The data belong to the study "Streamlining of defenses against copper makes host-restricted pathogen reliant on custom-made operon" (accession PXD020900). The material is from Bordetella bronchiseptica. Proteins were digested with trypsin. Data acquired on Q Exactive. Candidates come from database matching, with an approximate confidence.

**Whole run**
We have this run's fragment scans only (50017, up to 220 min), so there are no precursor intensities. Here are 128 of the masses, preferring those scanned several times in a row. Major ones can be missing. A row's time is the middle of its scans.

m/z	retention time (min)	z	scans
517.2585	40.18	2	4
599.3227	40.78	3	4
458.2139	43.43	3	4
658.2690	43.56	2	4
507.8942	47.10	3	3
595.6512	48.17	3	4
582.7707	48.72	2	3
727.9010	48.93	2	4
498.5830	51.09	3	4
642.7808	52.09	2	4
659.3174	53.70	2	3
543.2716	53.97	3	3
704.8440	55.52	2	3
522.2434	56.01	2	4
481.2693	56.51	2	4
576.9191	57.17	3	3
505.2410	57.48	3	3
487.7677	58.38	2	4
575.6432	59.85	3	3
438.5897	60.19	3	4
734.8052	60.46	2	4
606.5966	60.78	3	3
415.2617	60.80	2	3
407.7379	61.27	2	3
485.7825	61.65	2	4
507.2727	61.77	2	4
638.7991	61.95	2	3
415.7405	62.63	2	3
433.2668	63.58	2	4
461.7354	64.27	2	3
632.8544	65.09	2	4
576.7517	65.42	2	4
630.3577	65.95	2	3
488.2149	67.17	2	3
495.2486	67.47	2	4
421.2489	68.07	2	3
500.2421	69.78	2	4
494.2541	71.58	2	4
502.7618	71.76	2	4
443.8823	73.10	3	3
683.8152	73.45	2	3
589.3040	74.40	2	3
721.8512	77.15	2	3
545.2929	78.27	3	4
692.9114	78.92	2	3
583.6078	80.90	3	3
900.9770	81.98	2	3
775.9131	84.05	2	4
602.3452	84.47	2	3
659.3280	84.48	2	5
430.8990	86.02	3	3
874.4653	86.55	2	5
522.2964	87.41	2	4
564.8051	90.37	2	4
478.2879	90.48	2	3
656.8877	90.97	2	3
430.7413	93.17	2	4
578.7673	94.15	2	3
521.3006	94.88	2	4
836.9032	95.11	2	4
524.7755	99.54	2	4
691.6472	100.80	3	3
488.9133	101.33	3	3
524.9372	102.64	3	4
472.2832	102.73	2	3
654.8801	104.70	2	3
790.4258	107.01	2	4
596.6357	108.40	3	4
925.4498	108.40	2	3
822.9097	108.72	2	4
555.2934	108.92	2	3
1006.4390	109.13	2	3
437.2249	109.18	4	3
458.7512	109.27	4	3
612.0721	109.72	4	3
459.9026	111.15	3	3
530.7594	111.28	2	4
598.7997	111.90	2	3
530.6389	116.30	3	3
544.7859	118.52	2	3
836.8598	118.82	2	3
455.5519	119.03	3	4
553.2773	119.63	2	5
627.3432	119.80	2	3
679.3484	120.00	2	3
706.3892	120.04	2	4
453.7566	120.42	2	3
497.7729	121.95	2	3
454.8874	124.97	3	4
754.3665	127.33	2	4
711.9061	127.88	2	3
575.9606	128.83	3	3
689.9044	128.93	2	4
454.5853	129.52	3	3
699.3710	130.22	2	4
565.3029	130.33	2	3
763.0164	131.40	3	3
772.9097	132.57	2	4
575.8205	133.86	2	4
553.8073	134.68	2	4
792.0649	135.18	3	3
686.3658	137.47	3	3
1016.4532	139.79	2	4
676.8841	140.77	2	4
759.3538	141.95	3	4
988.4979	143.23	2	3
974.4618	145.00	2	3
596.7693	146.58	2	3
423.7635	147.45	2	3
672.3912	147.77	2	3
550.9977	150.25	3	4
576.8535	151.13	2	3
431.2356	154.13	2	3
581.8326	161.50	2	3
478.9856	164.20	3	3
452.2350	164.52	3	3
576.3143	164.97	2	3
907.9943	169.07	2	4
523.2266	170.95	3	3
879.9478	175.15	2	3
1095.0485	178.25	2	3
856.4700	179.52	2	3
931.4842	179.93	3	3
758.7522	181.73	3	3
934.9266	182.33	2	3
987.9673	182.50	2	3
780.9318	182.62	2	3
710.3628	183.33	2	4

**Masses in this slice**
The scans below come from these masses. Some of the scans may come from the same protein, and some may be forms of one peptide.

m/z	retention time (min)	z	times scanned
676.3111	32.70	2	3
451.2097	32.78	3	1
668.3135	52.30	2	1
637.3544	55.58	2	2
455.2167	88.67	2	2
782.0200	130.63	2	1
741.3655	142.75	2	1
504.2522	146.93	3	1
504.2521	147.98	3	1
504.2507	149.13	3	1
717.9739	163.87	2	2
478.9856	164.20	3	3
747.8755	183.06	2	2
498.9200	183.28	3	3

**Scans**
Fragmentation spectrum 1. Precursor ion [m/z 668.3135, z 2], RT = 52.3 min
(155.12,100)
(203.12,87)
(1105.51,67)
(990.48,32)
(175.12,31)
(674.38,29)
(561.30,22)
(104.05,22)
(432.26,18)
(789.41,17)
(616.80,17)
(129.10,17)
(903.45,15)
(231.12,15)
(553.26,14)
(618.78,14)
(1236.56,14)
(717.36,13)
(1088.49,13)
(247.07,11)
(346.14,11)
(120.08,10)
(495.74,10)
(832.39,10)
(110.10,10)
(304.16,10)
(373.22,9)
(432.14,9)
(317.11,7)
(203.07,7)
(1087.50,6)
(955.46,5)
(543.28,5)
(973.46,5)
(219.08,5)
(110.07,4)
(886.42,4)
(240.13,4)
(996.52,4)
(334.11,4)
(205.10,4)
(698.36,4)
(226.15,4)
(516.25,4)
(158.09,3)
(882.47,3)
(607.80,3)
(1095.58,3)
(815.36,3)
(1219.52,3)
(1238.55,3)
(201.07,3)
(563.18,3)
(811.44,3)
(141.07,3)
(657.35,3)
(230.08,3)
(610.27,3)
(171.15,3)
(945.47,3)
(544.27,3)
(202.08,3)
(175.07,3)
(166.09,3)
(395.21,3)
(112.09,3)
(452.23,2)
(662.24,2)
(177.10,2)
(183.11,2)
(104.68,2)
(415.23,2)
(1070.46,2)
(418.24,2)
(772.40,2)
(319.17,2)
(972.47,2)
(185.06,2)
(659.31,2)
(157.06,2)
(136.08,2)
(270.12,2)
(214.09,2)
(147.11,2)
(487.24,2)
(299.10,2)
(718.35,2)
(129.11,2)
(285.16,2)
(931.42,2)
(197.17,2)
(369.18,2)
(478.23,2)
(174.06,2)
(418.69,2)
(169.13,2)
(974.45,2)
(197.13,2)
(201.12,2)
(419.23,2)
Match: VMDSNDIEKER (99%)
Source protein: Large ribosomal subunit assembly factor BipA (typA, A0ABR4RCL0)
Explained peaks: 203.12 (a2), 1105.51 (y9), 990.48 (y8), 175.12 (y1), 674.38 (y5), 561.30 (y4), 104.05 (imm M), 432.26 (y3), 789.41 (y6), 903.45 (y7), 231.12 (b2), 553.26 (y9^2), 618.78 (y10^2), 1236.56 (y10), 1088.49 (y9-NH3), 247.07 (internal MD), 346.14 (b3), 495.74 (y8^2), 304.16 (y2), 432.14 (internal DSND), 317.11 (internal DSN), 203.07 (internal DS), 1087.50 (y9-H2O), 973.46 (y8-NH3), 219.08 (internal MD-CO), 886.42 (y7-NH3), 334.11 (internal MDS), 158.09 (y1-NH3), 1219.52 (y10-NH3), 657.35 (y5-NH3), 230.08 (internal ND), 610.27 (y10-NH3^2), 544.27 (y4-NH3), 202.08 (internal SN), 175.07 (internal DS-CO), 395.21 (y6^2), 112.09 (imm R-NH3), 452.23 (y7^2), 662.24 (b6), 415.23 (y3-NH3), 972.47 (y8-H2O), 185.06 (internal DS-H2O), 659.31 (prec-H2O^2), 487.24 (y8-NH3^2), 299.10 (internal DSN-H2O), 129.11 (imm R)
Probable second peptide in the scan: KLVNALHSEAVR/2 at m/z 668.89, with 698.36 (y6), 811.44 (y7), 996.52 (y9), 1095.58 (y10)

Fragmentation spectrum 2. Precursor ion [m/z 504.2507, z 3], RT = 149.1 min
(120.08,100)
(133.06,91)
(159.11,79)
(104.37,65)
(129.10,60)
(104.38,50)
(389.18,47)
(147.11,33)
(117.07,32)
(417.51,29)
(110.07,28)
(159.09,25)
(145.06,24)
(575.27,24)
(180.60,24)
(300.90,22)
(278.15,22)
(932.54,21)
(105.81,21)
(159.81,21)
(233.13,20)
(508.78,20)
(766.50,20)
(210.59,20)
Match: SGDM(+15.99)RPLFEAIMK (85%); else SGDMRPLFEAIM(+15.99)K (5%)
The site of the modification is ambiguous.
Source protein: Large ribosomal subunit assembly factor BipA (typA, A0ABR4RCL0)
Explained peaks (first sequence): 120.08 (imm F), 129.10 (y1-H2O), 147.11 (y1), 117.07 (a2), 145.06 (b2), 278.15 (y2)

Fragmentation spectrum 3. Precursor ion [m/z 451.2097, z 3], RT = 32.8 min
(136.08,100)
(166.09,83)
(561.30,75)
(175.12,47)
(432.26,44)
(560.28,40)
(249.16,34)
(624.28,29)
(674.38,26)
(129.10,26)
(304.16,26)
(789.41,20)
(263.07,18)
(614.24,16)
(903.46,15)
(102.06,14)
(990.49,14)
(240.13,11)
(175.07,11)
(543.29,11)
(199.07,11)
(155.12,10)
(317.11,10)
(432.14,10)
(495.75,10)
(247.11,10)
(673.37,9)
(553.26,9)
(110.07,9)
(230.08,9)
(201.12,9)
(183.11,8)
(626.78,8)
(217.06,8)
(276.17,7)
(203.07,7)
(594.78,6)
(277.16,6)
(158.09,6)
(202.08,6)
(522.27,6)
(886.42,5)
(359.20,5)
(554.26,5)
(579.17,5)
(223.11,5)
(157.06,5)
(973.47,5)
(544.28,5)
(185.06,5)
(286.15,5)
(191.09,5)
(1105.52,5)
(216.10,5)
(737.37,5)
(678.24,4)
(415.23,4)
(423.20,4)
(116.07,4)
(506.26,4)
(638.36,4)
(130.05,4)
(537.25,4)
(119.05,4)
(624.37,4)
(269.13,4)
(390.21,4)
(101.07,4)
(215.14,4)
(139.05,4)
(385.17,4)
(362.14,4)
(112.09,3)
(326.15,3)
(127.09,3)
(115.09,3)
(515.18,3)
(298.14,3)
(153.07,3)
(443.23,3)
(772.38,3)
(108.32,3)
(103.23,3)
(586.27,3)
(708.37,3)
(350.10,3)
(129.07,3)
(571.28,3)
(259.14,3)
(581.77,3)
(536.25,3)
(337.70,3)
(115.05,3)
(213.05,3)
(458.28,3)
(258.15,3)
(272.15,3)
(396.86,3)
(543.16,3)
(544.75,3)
Against scan 1, this peptide measures about 15.99 Da heavier. The peaks in common include scan 1's y4, y5, y6, y7, y8, y8^2, y9 and y9^2. Shifted by that mass, divided by the ion's charge: that scan's b2 to 247.11, b3 to 362.14, b6 to 678.24, y10^2 to 626.78.
Match: VM(+15.99)DSNDIEKER (99%)
Source protein: Large ribosomal subunit assembly factor BipA (typA, A0ABR4RCL0)
Explained peaks: 561.30 (y4), 175.12 (y1), 432.26 (y3), 674.38 (y5), 304.16 (y2), 789.41 (y6), 614.24 (b6-CH4SO), 903.46 (y7), 102.06 (imm E), 990.49 (y8), 543.29 (y4-H2O), 317.11 (internal DSN), 432.14 (internal DSND), 495.75 (y8^2), 247.11 (b2), 553.26 (y9^2), 183.11 (b2-CH4SO), 626.78 (y10^2), 594.78 (y10-CH4SO^2), 158.09 (y1-NH3), 886.42 (y7-NH3), 973.47 (y8-NH3), 544.28 (y4-NH3), 286.15 (y2-H2O), 1105.52 (y9), 678.24 (b6), 415.23 (y3-NH3), 385.17 (b4-CH4SO), 362.14 (b3), 112.09 (imm R-NH3), 298.14 (b3-CH4SO), 772.38 (y6-NH3), 350.10 (internal M(+15.99)DS), 337.70 (y5^2), 272.15 (y4-H2O^2), 544.75 (y9-NH3^2)

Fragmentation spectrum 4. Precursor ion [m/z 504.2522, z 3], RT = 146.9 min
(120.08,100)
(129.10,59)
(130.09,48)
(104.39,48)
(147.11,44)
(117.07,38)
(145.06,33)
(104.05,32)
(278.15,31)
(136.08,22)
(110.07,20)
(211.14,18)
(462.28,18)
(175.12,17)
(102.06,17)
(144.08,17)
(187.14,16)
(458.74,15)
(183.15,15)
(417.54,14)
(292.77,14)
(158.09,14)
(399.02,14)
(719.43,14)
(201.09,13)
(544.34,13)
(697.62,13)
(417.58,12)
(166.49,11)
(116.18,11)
The same precursor as scan 2, but 2 min earlier. The peaks in common include that scan's b2, y1 and y2.
Match: SGDM(+15.99)RPLFEAIMK (90%)
Source protein: Large ribosomal subunit assembly factor BipA (typA, A0ABR4RCL0)
Explained peaks: 120.08 (imm F), 129.10 (y1-H2O), 130.09 (y1-NH3), 147.11 (y1), 117.07 (a2), 145.06 (b2), 104.05 (imm M), 278.15 (y2), 211.14 (internal PL), 462.28 (y4), 102.06 (imm E), 183.15 (internal PL-CO), 201.09 (internal EA)

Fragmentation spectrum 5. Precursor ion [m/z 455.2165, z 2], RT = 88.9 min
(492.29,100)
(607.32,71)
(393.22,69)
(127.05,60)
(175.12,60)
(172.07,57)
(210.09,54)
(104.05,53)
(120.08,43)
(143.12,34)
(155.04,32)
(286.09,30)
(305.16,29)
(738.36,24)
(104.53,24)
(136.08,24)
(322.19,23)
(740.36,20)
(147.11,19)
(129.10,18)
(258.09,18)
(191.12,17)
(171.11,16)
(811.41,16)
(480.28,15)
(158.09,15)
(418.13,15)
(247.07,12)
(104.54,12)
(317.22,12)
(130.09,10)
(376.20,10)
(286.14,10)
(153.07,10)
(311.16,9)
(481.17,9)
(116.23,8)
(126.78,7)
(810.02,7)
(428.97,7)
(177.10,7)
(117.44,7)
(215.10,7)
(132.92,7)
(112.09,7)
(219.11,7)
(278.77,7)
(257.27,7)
Match: GNMDVAFR (99%)
Source protein: Large ribosomal subunit assembly factor BipA (typA, A0ABR4RCL0)
Explained peaks: 492.29 (y4), 607.32 (y5), 393.22 (y3), 175.12 (y1), 172.07 (b2), 104.05 (imm M), 120.08 (imm F), 143.12 (internal VA-CO), 155.04 (b2-NH3), 286.09 (b3-NH3), 305.16 (y2-NH3), 738.36 (y6), 322.19 (y2), 191.12 (internal AF-CO), 171.11 (internal VA), 158.09 (y1-NH3), 247.07 (internal MD), 376.20 (y3-NH3), 286.14 (internal DVA), 215.10 (internal DV), 112.09 (imm R-NH3), 219.11 (internal AF)

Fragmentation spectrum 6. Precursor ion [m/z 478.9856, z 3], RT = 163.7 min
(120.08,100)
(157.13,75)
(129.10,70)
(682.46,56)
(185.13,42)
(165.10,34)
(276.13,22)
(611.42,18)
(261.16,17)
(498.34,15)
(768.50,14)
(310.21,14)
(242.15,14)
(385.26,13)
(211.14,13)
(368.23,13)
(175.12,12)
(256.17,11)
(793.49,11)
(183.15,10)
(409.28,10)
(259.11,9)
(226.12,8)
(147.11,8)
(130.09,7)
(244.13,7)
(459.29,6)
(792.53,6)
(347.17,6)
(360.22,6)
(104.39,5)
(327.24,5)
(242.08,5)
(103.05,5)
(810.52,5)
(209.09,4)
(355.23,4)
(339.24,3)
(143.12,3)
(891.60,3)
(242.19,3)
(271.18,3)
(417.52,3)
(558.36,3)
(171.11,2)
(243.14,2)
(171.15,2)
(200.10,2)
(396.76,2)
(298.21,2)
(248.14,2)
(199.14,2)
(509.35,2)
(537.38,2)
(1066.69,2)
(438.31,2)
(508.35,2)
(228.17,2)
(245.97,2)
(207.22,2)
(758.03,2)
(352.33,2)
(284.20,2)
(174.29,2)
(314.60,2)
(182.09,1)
Match: ALALGLKPIVVVNK (99%)
Source protein: Large ribosomal subunit assembly factor BipA (typA, A0ABR4RCL0)
Explained peaks: 157.13 (a2), 129.10 (y1-H2O), 682.46 (y13^2), 185.13 (b2), 261.16 (y2), 768.50 (y7), 310.21 (internal PIV), 242.15 (internal ALG), 256.17 (b3), 409.28 (internal PIVV), 147.11 (y1), 130.09 (y1-NH3), 244.13 (y2-NH3), 459.29 (y4), 360.22 (y3), 355.23 (internal LALG), 339.24 (internal LKP), 271.18 (y5-NH3^2), 558.36 (y5), 243.14 (y2-H2O), 298.21 (internal LAL), 1066.69 (y10), 438.31 (internal KPIV), 508.35 (internal PIVVV), 228.17 (a3), 284.20 (internal LGL)

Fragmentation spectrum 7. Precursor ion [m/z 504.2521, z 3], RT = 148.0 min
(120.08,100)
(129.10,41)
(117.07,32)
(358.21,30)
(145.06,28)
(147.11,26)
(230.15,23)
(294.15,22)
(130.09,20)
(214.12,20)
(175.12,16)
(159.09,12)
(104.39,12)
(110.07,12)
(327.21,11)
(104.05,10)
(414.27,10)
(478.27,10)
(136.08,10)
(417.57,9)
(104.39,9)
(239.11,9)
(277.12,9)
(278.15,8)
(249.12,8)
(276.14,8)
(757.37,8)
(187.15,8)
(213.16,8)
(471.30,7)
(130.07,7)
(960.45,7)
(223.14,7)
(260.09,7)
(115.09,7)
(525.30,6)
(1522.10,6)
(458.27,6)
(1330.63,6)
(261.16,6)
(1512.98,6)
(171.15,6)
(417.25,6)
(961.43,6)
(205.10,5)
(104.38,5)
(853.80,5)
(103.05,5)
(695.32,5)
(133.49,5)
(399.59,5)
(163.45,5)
Match: SGDMRPLFEAIM(+15.99)K (99%)
Source protein: Large ribosomal subunit assembly factor BipA (typA, A0ABR4RCL0)
Explained peaks: 120.08 (imm F), 129.10 (y1-H2O), 117.07 (a2), 145.06 (b2), 147.11 (y1), 230.15 (y2-CH4SO), 294.15 (y2), 130.09 (y1-NH3), 104.05 (imm M), 414.27 (y4-CH4SO), 478.27 (y4), 277.12 (y2-NH3), 276.14 (y2-H2O), 757.37 (b7), 260.09 (b3)

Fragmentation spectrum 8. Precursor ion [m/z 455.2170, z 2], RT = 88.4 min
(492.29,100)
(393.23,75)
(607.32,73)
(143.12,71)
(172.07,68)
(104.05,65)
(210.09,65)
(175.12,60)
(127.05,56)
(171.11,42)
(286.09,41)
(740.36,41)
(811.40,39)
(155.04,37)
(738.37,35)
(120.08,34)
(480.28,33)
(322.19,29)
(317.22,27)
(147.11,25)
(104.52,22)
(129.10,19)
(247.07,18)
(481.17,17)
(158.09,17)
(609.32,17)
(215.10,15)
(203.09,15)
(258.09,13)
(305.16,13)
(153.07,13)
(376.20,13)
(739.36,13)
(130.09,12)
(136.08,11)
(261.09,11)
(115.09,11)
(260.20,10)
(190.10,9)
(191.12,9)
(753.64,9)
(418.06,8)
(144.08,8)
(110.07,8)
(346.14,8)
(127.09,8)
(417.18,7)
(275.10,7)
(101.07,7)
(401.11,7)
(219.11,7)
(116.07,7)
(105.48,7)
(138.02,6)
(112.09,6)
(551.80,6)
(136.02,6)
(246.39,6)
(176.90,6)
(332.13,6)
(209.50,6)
The same precursor as scan 5. The peaks in common include scan 5's b2, y1, y2, y3, y4, y5 and y6.
Match: GNMDVAFR (99%)
Source protein: Large ribosomal subunit assembly factor BipA (typA, A0ABR4RCL0)
Explained peaks: 492.29 (y4), 393.23 (y3), 607.32 (y5), 172.07 (b2), 104.05 (imm M), 175.12 (y1), 286.09 (b3-NH3), 155.04 (b2-NH3), 738.37 (y6), 120.08 (imm F), 322.19 (y2), 247.07 (internal MD), 158.09 (y1-NH3), 215.10 (internal DV), 305.16 (y2-NH3), 376.20 (y3-NH3), 191.12 (internal AF-CO), 144.08 (a2), 346.14 (internal MDV), 401.11 (b4-NH3), 219.11 (internal AF), 112.09 (imm R-NH3)
Probable second peptide in the scan: VAMEYGIK/2 at m/z 455.74, with 147.11 (y1), 171.11 (b2), 260.20 (y2), 317.22 (y3), 480.28 (y4), 609.32 (y5), 740.36 (y6), 811.40 (y7)

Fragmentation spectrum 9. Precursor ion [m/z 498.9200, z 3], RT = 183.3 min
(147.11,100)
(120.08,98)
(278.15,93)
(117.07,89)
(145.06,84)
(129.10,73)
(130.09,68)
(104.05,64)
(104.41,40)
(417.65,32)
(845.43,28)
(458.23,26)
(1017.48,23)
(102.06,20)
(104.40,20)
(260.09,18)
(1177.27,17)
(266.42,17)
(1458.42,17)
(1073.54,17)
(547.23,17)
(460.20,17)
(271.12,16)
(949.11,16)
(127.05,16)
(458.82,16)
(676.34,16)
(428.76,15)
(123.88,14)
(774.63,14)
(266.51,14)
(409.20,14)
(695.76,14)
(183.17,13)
Relative to scan 2, this peptide measures about 15.99 Da lighter. Shared peaks include that scan's b2, y1 and y2.
Match: SGDMRPLFEAIMK (90%)
Source protein: Large ribosomal subunit assembly factor BipA (typA, A0ABR4RCL0)
Explained peaks: 147.11 (y1), 120.08 (imm F), 278.15 (y2), 117.07 (a2), 145.06 (b2), 129.10 (y1-H2O), 130.09 (y1-NH3), 104.05 (imm M), 102.06 (imm E), 260.09 (b3), 547.23 (b5), 460.20 (internal GDMR), 127.05 (b2-H2O)

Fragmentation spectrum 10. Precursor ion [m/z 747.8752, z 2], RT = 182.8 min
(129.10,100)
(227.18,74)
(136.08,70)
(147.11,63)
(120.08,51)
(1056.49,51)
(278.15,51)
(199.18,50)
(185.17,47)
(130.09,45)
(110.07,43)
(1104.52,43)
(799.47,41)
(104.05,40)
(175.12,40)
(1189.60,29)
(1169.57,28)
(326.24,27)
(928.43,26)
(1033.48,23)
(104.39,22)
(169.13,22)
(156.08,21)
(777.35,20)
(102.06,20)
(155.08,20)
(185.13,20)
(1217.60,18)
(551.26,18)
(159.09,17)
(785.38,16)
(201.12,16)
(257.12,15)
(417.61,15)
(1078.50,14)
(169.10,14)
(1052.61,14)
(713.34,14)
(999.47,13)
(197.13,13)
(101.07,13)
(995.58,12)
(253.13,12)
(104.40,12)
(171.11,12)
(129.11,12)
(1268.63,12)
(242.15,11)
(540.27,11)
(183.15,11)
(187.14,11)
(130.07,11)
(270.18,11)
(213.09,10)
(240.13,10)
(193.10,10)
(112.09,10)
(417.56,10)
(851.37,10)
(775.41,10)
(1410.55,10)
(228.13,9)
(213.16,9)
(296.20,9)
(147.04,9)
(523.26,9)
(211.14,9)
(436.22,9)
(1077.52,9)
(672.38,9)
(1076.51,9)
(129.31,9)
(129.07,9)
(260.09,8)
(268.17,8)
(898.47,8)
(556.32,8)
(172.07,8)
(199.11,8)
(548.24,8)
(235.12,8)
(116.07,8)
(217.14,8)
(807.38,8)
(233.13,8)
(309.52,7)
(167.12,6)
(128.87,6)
Same neutral mass as scan 9, in a different charge state and at about the same time. The peaks in common include that scan's b3, y1 and y2.
Match: SGDMRPLFEAIMK (90%)
Source protein: Large ribosomal subunit assembly factor BipA (typA, A0ABR4RCL0)
Explained peaks: 129.10 (y1-H2O), 147.11 (y1), 120.08 (imm F), 278.15 (y2), 130.09 (y1-NH3), 1104.52 (b10), 104.05 (imm M), 1189.60 (a11), 1033.48 (b9), 102.06 (imm E), 1217.60 (b11), 112.09 (imm R-NH3), 1077.52 (a10+i), 1076.51 (a10), 260.09 (b3)
Probable second peptide in the scan: ILVLGAGGTGGYFGGR/2 at m/z 747.91, with 175.12 (y1), 227.18 (b2), 326.24 (b3), 713.34 (y7), 928.43 (y10), 999.47 (y11), 1056.49 (y12), 1169.57 (y13), 1268.63 (y14)

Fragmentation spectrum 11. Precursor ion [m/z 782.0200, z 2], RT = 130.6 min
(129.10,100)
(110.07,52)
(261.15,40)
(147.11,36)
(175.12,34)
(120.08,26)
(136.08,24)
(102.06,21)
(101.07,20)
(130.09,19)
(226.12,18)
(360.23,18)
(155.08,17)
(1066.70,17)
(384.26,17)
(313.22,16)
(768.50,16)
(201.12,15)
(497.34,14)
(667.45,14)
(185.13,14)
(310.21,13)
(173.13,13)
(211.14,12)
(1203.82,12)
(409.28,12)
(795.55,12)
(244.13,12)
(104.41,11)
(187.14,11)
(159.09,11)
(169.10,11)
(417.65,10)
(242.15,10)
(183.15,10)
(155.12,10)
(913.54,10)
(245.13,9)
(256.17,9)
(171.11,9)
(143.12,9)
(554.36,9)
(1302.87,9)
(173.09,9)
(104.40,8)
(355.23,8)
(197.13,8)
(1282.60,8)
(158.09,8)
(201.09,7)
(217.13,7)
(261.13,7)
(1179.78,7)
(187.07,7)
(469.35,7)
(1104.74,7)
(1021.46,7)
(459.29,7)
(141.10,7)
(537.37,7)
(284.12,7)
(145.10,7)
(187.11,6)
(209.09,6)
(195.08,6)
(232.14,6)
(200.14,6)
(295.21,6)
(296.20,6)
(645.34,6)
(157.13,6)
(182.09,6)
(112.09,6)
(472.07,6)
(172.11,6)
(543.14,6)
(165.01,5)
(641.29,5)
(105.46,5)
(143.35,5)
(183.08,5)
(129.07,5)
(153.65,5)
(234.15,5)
Compared with scan 6, this peptide measures about 128.09 Da heavier. Shared peaks include that scan's y1, y2, y3, y4, y7 and y10. Shifted by that mass: scan 6's b2 to 313.22 (b3 here), b3 to 384.26 (b4 here).
Match: KALALGLKPIVVVNK (99%)
Source protein: Large ribosomal subunit assembly factor BipA (typA, A0ABR4RCL0)
Explained peaks: 129.10 (y1-H2O), 261.15 (y2), 147.11 (y1), 130.09 (y1-NH3), 360.23 (y3), 1066.70 (y10), 384.26 (b4), 313.22 (b3), 768.50 (y7), 497.34 (b5), 667.45 (b7), 310.21 (internal PIV), 1203.82 (b12), 409.28 (internal PIVV), 795.55 (b8), 244.13 (y2-NH3), 242.15 (internal ALG), 256.17 (internal ALA), 554.36 (b6), 1302.87 (b13), 355.23 (internal LALG), 1179.78 (y11), 469.35 (a5), 1104.74 (b11), 459.29 (y4), 200.14 (b2), 295.21 (b3-H2O), 296.20 (b3-NH3)

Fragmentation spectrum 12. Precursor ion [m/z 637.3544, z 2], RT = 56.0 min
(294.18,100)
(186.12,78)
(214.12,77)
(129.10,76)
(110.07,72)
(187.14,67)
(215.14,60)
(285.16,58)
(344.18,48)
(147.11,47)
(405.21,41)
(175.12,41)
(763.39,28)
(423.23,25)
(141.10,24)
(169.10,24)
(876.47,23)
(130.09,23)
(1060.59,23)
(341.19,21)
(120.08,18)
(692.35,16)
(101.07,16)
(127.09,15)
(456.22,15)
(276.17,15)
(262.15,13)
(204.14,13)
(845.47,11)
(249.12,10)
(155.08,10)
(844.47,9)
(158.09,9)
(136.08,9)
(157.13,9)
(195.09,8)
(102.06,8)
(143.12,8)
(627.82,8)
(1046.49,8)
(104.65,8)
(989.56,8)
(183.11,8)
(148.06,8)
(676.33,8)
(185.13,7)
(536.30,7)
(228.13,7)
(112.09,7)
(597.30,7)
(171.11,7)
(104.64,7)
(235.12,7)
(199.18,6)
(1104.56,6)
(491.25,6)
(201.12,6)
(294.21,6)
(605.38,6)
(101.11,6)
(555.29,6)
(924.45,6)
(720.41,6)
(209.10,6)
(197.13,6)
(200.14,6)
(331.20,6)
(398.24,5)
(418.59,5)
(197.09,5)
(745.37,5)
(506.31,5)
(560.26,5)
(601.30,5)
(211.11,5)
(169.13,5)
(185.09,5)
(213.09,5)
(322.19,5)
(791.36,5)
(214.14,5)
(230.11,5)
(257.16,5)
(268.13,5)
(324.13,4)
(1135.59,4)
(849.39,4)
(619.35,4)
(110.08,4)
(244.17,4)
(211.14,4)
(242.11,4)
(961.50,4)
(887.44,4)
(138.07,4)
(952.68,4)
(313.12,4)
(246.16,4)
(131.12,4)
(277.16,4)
Match: NVAIIAHVDHGK (99%)
Source protein: Large ribosomal subunit assembly factor BipA (typA, A0ABR4RCL0)
Explained peaks: 186.12 (a2), 214.12 (b2), 129.10 (y1-H2O), 110.07 (imm H), 285.16 (b3), 147.11 (y1), 763.39 (y7), 876.47 (y8), 130.09 (y1-NH3), 1060.59 (y10), 341.19 (y3), 692.35 (y6), 456.22 (y4), 204.14 (y2), 989.56 (y9), 101.11 (imm K), 555.29 (y5), 398.24 (b4), 197.09 (b2-NH3), 745.37 (y7-H2O), 322.19 (internal IAH), 257.16 (a3), 268.13 (b3-NH3)

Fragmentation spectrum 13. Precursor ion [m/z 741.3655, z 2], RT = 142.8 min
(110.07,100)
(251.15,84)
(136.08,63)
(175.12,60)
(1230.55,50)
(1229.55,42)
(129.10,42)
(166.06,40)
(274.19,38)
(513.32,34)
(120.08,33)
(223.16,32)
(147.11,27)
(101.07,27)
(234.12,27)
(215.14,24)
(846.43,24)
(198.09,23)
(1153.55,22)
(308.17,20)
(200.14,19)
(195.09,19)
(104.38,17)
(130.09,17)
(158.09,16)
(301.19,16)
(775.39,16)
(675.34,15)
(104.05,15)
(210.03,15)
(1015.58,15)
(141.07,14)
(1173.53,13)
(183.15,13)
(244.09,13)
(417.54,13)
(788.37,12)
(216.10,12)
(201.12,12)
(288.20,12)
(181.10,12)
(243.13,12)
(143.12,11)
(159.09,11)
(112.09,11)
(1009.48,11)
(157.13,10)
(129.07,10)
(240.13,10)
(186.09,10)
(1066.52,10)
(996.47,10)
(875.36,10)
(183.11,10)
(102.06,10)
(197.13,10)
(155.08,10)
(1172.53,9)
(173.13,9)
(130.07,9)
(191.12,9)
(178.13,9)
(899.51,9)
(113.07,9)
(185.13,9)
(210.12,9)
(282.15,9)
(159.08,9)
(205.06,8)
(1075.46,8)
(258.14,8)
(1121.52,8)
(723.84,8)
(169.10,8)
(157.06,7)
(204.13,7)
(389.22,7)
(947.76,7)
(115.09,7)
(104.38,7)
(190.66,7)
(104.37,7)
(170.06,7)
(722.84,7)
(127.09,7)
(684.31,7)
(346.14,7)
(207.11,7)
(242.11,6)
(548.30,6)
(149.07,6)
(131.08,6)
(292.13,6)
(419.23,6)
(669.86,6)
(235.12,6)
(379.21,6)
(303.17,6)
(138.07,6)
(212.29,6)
Match: ASGLSGYAGLTDDVR (99%)
Source protein: Large ribosomal subunit assembly factor BipA (typA, A0ABR4RCL0)
Explained peaks: 136.08 (imm Y), 175.12 (y1), 274.19 (y2), 846.43 (y8), 198.09 (b3-H2O), 1153.55 (y11), 158.09 (y1-NH3), 775.39 (y7), 141.07 (b2-H2O), 216.10 (b3), 112.09 (imm R-NH3), 1009.48 (y9), 240.13 (internal SGL-H2O), 1066.52 (y10), 159.08 (b2), 258.14 (internal SGL), 389.22 (y3), 131.08 (a2)

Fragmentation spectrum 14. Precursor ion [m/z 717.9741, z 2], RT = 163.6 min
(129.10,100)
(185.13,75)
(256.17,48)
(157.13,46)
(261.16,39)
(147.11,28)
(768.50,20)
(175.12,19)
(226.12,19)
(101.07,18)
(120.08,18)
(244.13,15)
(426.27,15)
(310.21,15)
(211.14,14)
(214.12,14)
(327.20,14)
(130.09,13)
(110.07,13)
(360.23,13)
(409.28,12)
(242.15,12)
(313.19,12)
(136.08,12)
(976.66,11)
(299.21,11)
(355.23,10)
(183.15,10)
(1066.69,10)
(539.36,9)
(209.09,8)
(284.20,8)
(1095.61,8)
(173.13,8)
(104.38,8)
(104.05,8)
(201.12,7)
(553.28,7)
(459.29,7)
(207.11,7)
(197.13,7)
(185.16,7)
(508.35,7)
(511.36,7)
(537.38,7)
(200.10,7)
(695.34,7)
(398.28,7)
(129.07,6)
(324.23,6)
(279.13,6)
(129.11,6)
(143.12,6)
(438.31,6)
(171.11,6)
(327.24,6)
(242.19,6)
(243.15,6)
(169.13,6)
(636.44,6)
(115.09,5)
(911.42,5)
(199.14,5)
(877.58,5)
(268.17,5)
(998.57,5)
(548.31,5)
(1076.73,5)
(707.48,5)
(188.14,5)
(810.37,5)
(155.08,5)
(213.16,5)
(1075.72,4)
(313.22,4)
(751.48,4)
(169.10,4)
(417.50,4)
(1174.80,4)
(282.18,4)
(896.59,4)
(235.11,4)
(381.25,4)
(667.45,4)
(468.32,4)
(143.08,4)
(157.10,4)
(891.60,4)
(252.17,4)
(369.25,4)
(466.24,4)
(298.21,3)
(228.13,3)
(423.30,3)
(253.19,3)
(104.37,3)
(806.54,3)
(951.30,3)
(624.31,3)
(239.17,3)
The same neutral mass as scan 6, in a different charge state and at about the same time. The peaks in common include that scan's b2, b3, y1, y2, y3, y4, y7 and y10.
Match: ALALGLKPIVVVNK (99%)
Source protein: Large ribosomal subunit assembly factor BipA (typA, A0ABR4RCL0)
Explained peaks: 129.10 (y1-H2O), 185.13 (b2), 256.17 (b3), 157.13 (a2), 261.16 (y2), 147.11 (y1), 768.50 (y7), 244.13 (y2-NH3), 426.27 (b5), 310.21 (internal PIV), 130.09 (y1-NH3), 360.23 (y3), 409.28 (internal PIVV), 242.15 (internal ALG), 313.19 (internal VVN), 976.66 (b10), 299.21 (internal GLK), 355.23 (internal LALG), 1066.69 (y10), 539.36 (b6), 284.20 (internal LGL), 459.29 (y4), 508.35 (internal PIVVV), 511.36 (a6), 398.28 (a5), 438.31 (internal KPIV), 243.15 (y2-H2O), 877.58 (b9), 1076.73 (b11+i), 1075.72 (b11), 751.48 (y7-NH3), 1174.80 (b12), 896.59 (y8), 667.45 (b7), 369.25 (b4), 298.21 (internal LAL)

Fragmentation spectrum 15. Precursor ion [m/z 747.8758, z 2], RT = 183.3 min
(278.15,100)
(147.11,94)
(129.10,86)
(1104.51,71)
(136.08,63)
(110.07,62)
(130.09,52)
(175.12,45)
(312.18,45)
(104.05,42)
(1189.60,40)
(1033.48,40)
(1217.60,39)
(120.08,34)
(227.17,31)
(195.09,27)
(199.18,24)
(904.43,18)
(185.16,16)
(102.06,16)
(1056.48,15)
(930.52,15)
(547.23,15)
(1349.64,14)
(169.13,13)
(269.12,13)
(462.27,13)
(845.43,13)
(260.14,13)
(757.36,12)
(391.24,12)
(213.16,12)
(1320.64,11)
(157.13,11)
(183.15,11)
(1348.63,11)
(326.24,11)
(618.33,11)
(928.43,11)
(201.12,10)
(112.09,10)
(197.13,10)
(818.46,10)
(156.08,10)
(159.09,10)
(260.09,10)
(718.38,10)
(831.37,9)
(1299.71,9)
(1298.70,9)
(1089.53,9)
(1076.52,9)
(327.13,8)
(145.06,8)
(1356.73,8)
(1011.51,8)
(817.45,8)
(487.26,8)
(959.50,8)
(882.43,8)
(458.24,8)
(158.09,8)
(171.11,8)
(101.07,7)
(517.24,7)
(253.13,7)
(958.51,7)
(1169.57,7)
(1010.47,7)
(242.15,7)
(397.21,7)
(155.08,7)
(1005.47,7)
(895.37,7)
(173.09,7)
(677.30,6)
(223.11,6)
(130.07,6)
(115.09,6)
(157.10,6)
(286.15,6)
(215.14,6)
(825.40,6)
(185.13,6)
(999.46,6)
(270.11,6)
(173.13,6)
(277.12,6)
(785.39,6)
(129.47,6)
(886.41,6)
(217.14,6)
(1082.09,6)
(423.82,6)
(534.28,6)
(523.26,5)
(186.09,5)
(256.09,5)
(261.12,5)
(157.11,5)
Same neutral mass as scan 9, at another charge and at about the same time. Shared peaks include scan 9's b2, b3, b5, y1 and y2.
Match: SGDMRPLFEAIMK (99%)
Source protein: Large ribosomal subunit assembly factor BipA (typA, A0ABR4RCL0)
Explained peaks: 278.15 (y2), 147.11 (y1), 129.10 (y1-H2O), 1104.51 (b10), 130.09 (y1-NH3), 104.05 (imm M), 1189.60 (a11), 1033.48 (b9), 1217.60 (b11), 120.08 (imm F), 904.43 (b8), 102.06 (imm E), 547.23 (b5), 1349.64 (b12+i), 462.27 (y4), 260.14 (y2-H2O), 757.36 (b7), 391.24 (y3), 1320.64 (a12), 1348.63 (b12), 618.33 (y10^2), 112.09 (imm R-NH3), 260.09 (b3), 1076.52 (a10), 145.06 (b2), 517.24 (b9^2), 261.12 (y2-NH3)

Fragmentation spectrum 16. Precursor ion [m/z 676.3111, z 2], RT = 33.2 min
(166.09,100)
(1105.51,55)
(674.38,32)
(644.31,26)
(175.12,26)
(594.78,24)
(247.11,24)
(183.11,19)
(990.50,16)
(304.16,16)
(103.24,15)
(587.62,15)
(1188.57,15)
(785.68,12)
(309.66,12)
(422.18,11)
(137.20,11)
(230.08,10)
The same neutral mass as scan 3, in a different charge state and at about the same time. The peaks in common include scan 3's b2, y1, y2, y5 and y9.
Match: VM(+15.99)DSNDIEKER (99%)
Source protein: Large ribosomal subunit assembly factor BipA (typA, A0ABR4RCL0)
Explained peaks: 1105.51 (y9), 674.38 (y5), 644.31 (prec-CH4SO^2), 175.12 (y1), 247.11 (b2), 183.11 (b2-CH4SO), 304.16 (y2)

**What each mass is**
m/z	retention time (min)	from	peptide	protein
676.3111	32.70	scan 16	VM(+15.99)DSNDIEKER	typA
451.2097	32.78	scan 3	VM(+15.99)DSNDIEKER	typA
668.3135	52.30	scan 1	VMDSNDIEKER	typA
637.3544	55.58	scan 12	NVAIIAHVDHGK	typA
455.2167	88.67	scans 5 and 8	GNMDVAFR	typA
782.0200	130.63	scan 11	KALALGLKPIVVVNK	typA
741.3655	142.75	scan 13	ASGLSGYAGLTDDVR	typA
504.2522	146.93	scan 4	SGDM(+15.99)RPLFEAIMK	typA
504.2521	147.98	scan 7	SGDMRPLFEAIM(+15.99)K	typA
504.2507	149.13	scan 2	SGDM(+15.99)RPLFEAIMK (site uncertain)	typA
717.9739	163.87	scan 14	ALALGLKPIVVVNK	typA
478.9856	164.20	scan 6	ALALGLKPIVVVNK	typA
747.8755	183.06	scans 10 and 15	SGDMRPLFEAIMK	typA
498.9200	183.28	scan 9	SGDMRPLFEAIMK	typA

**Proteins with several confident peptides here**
- Scans 1, 2, 3, 4, 5, 6, 7, 8, 9, 10, 11, 12, 13, 14, 15 and 16: 7 peptides of Large ribosomal subunit assembly factor BipA (typA, A0ABR4RCL0). These scans cover residues 7-18, 42-52, 115-129, 165-192 and 233-240 of its 606 residues.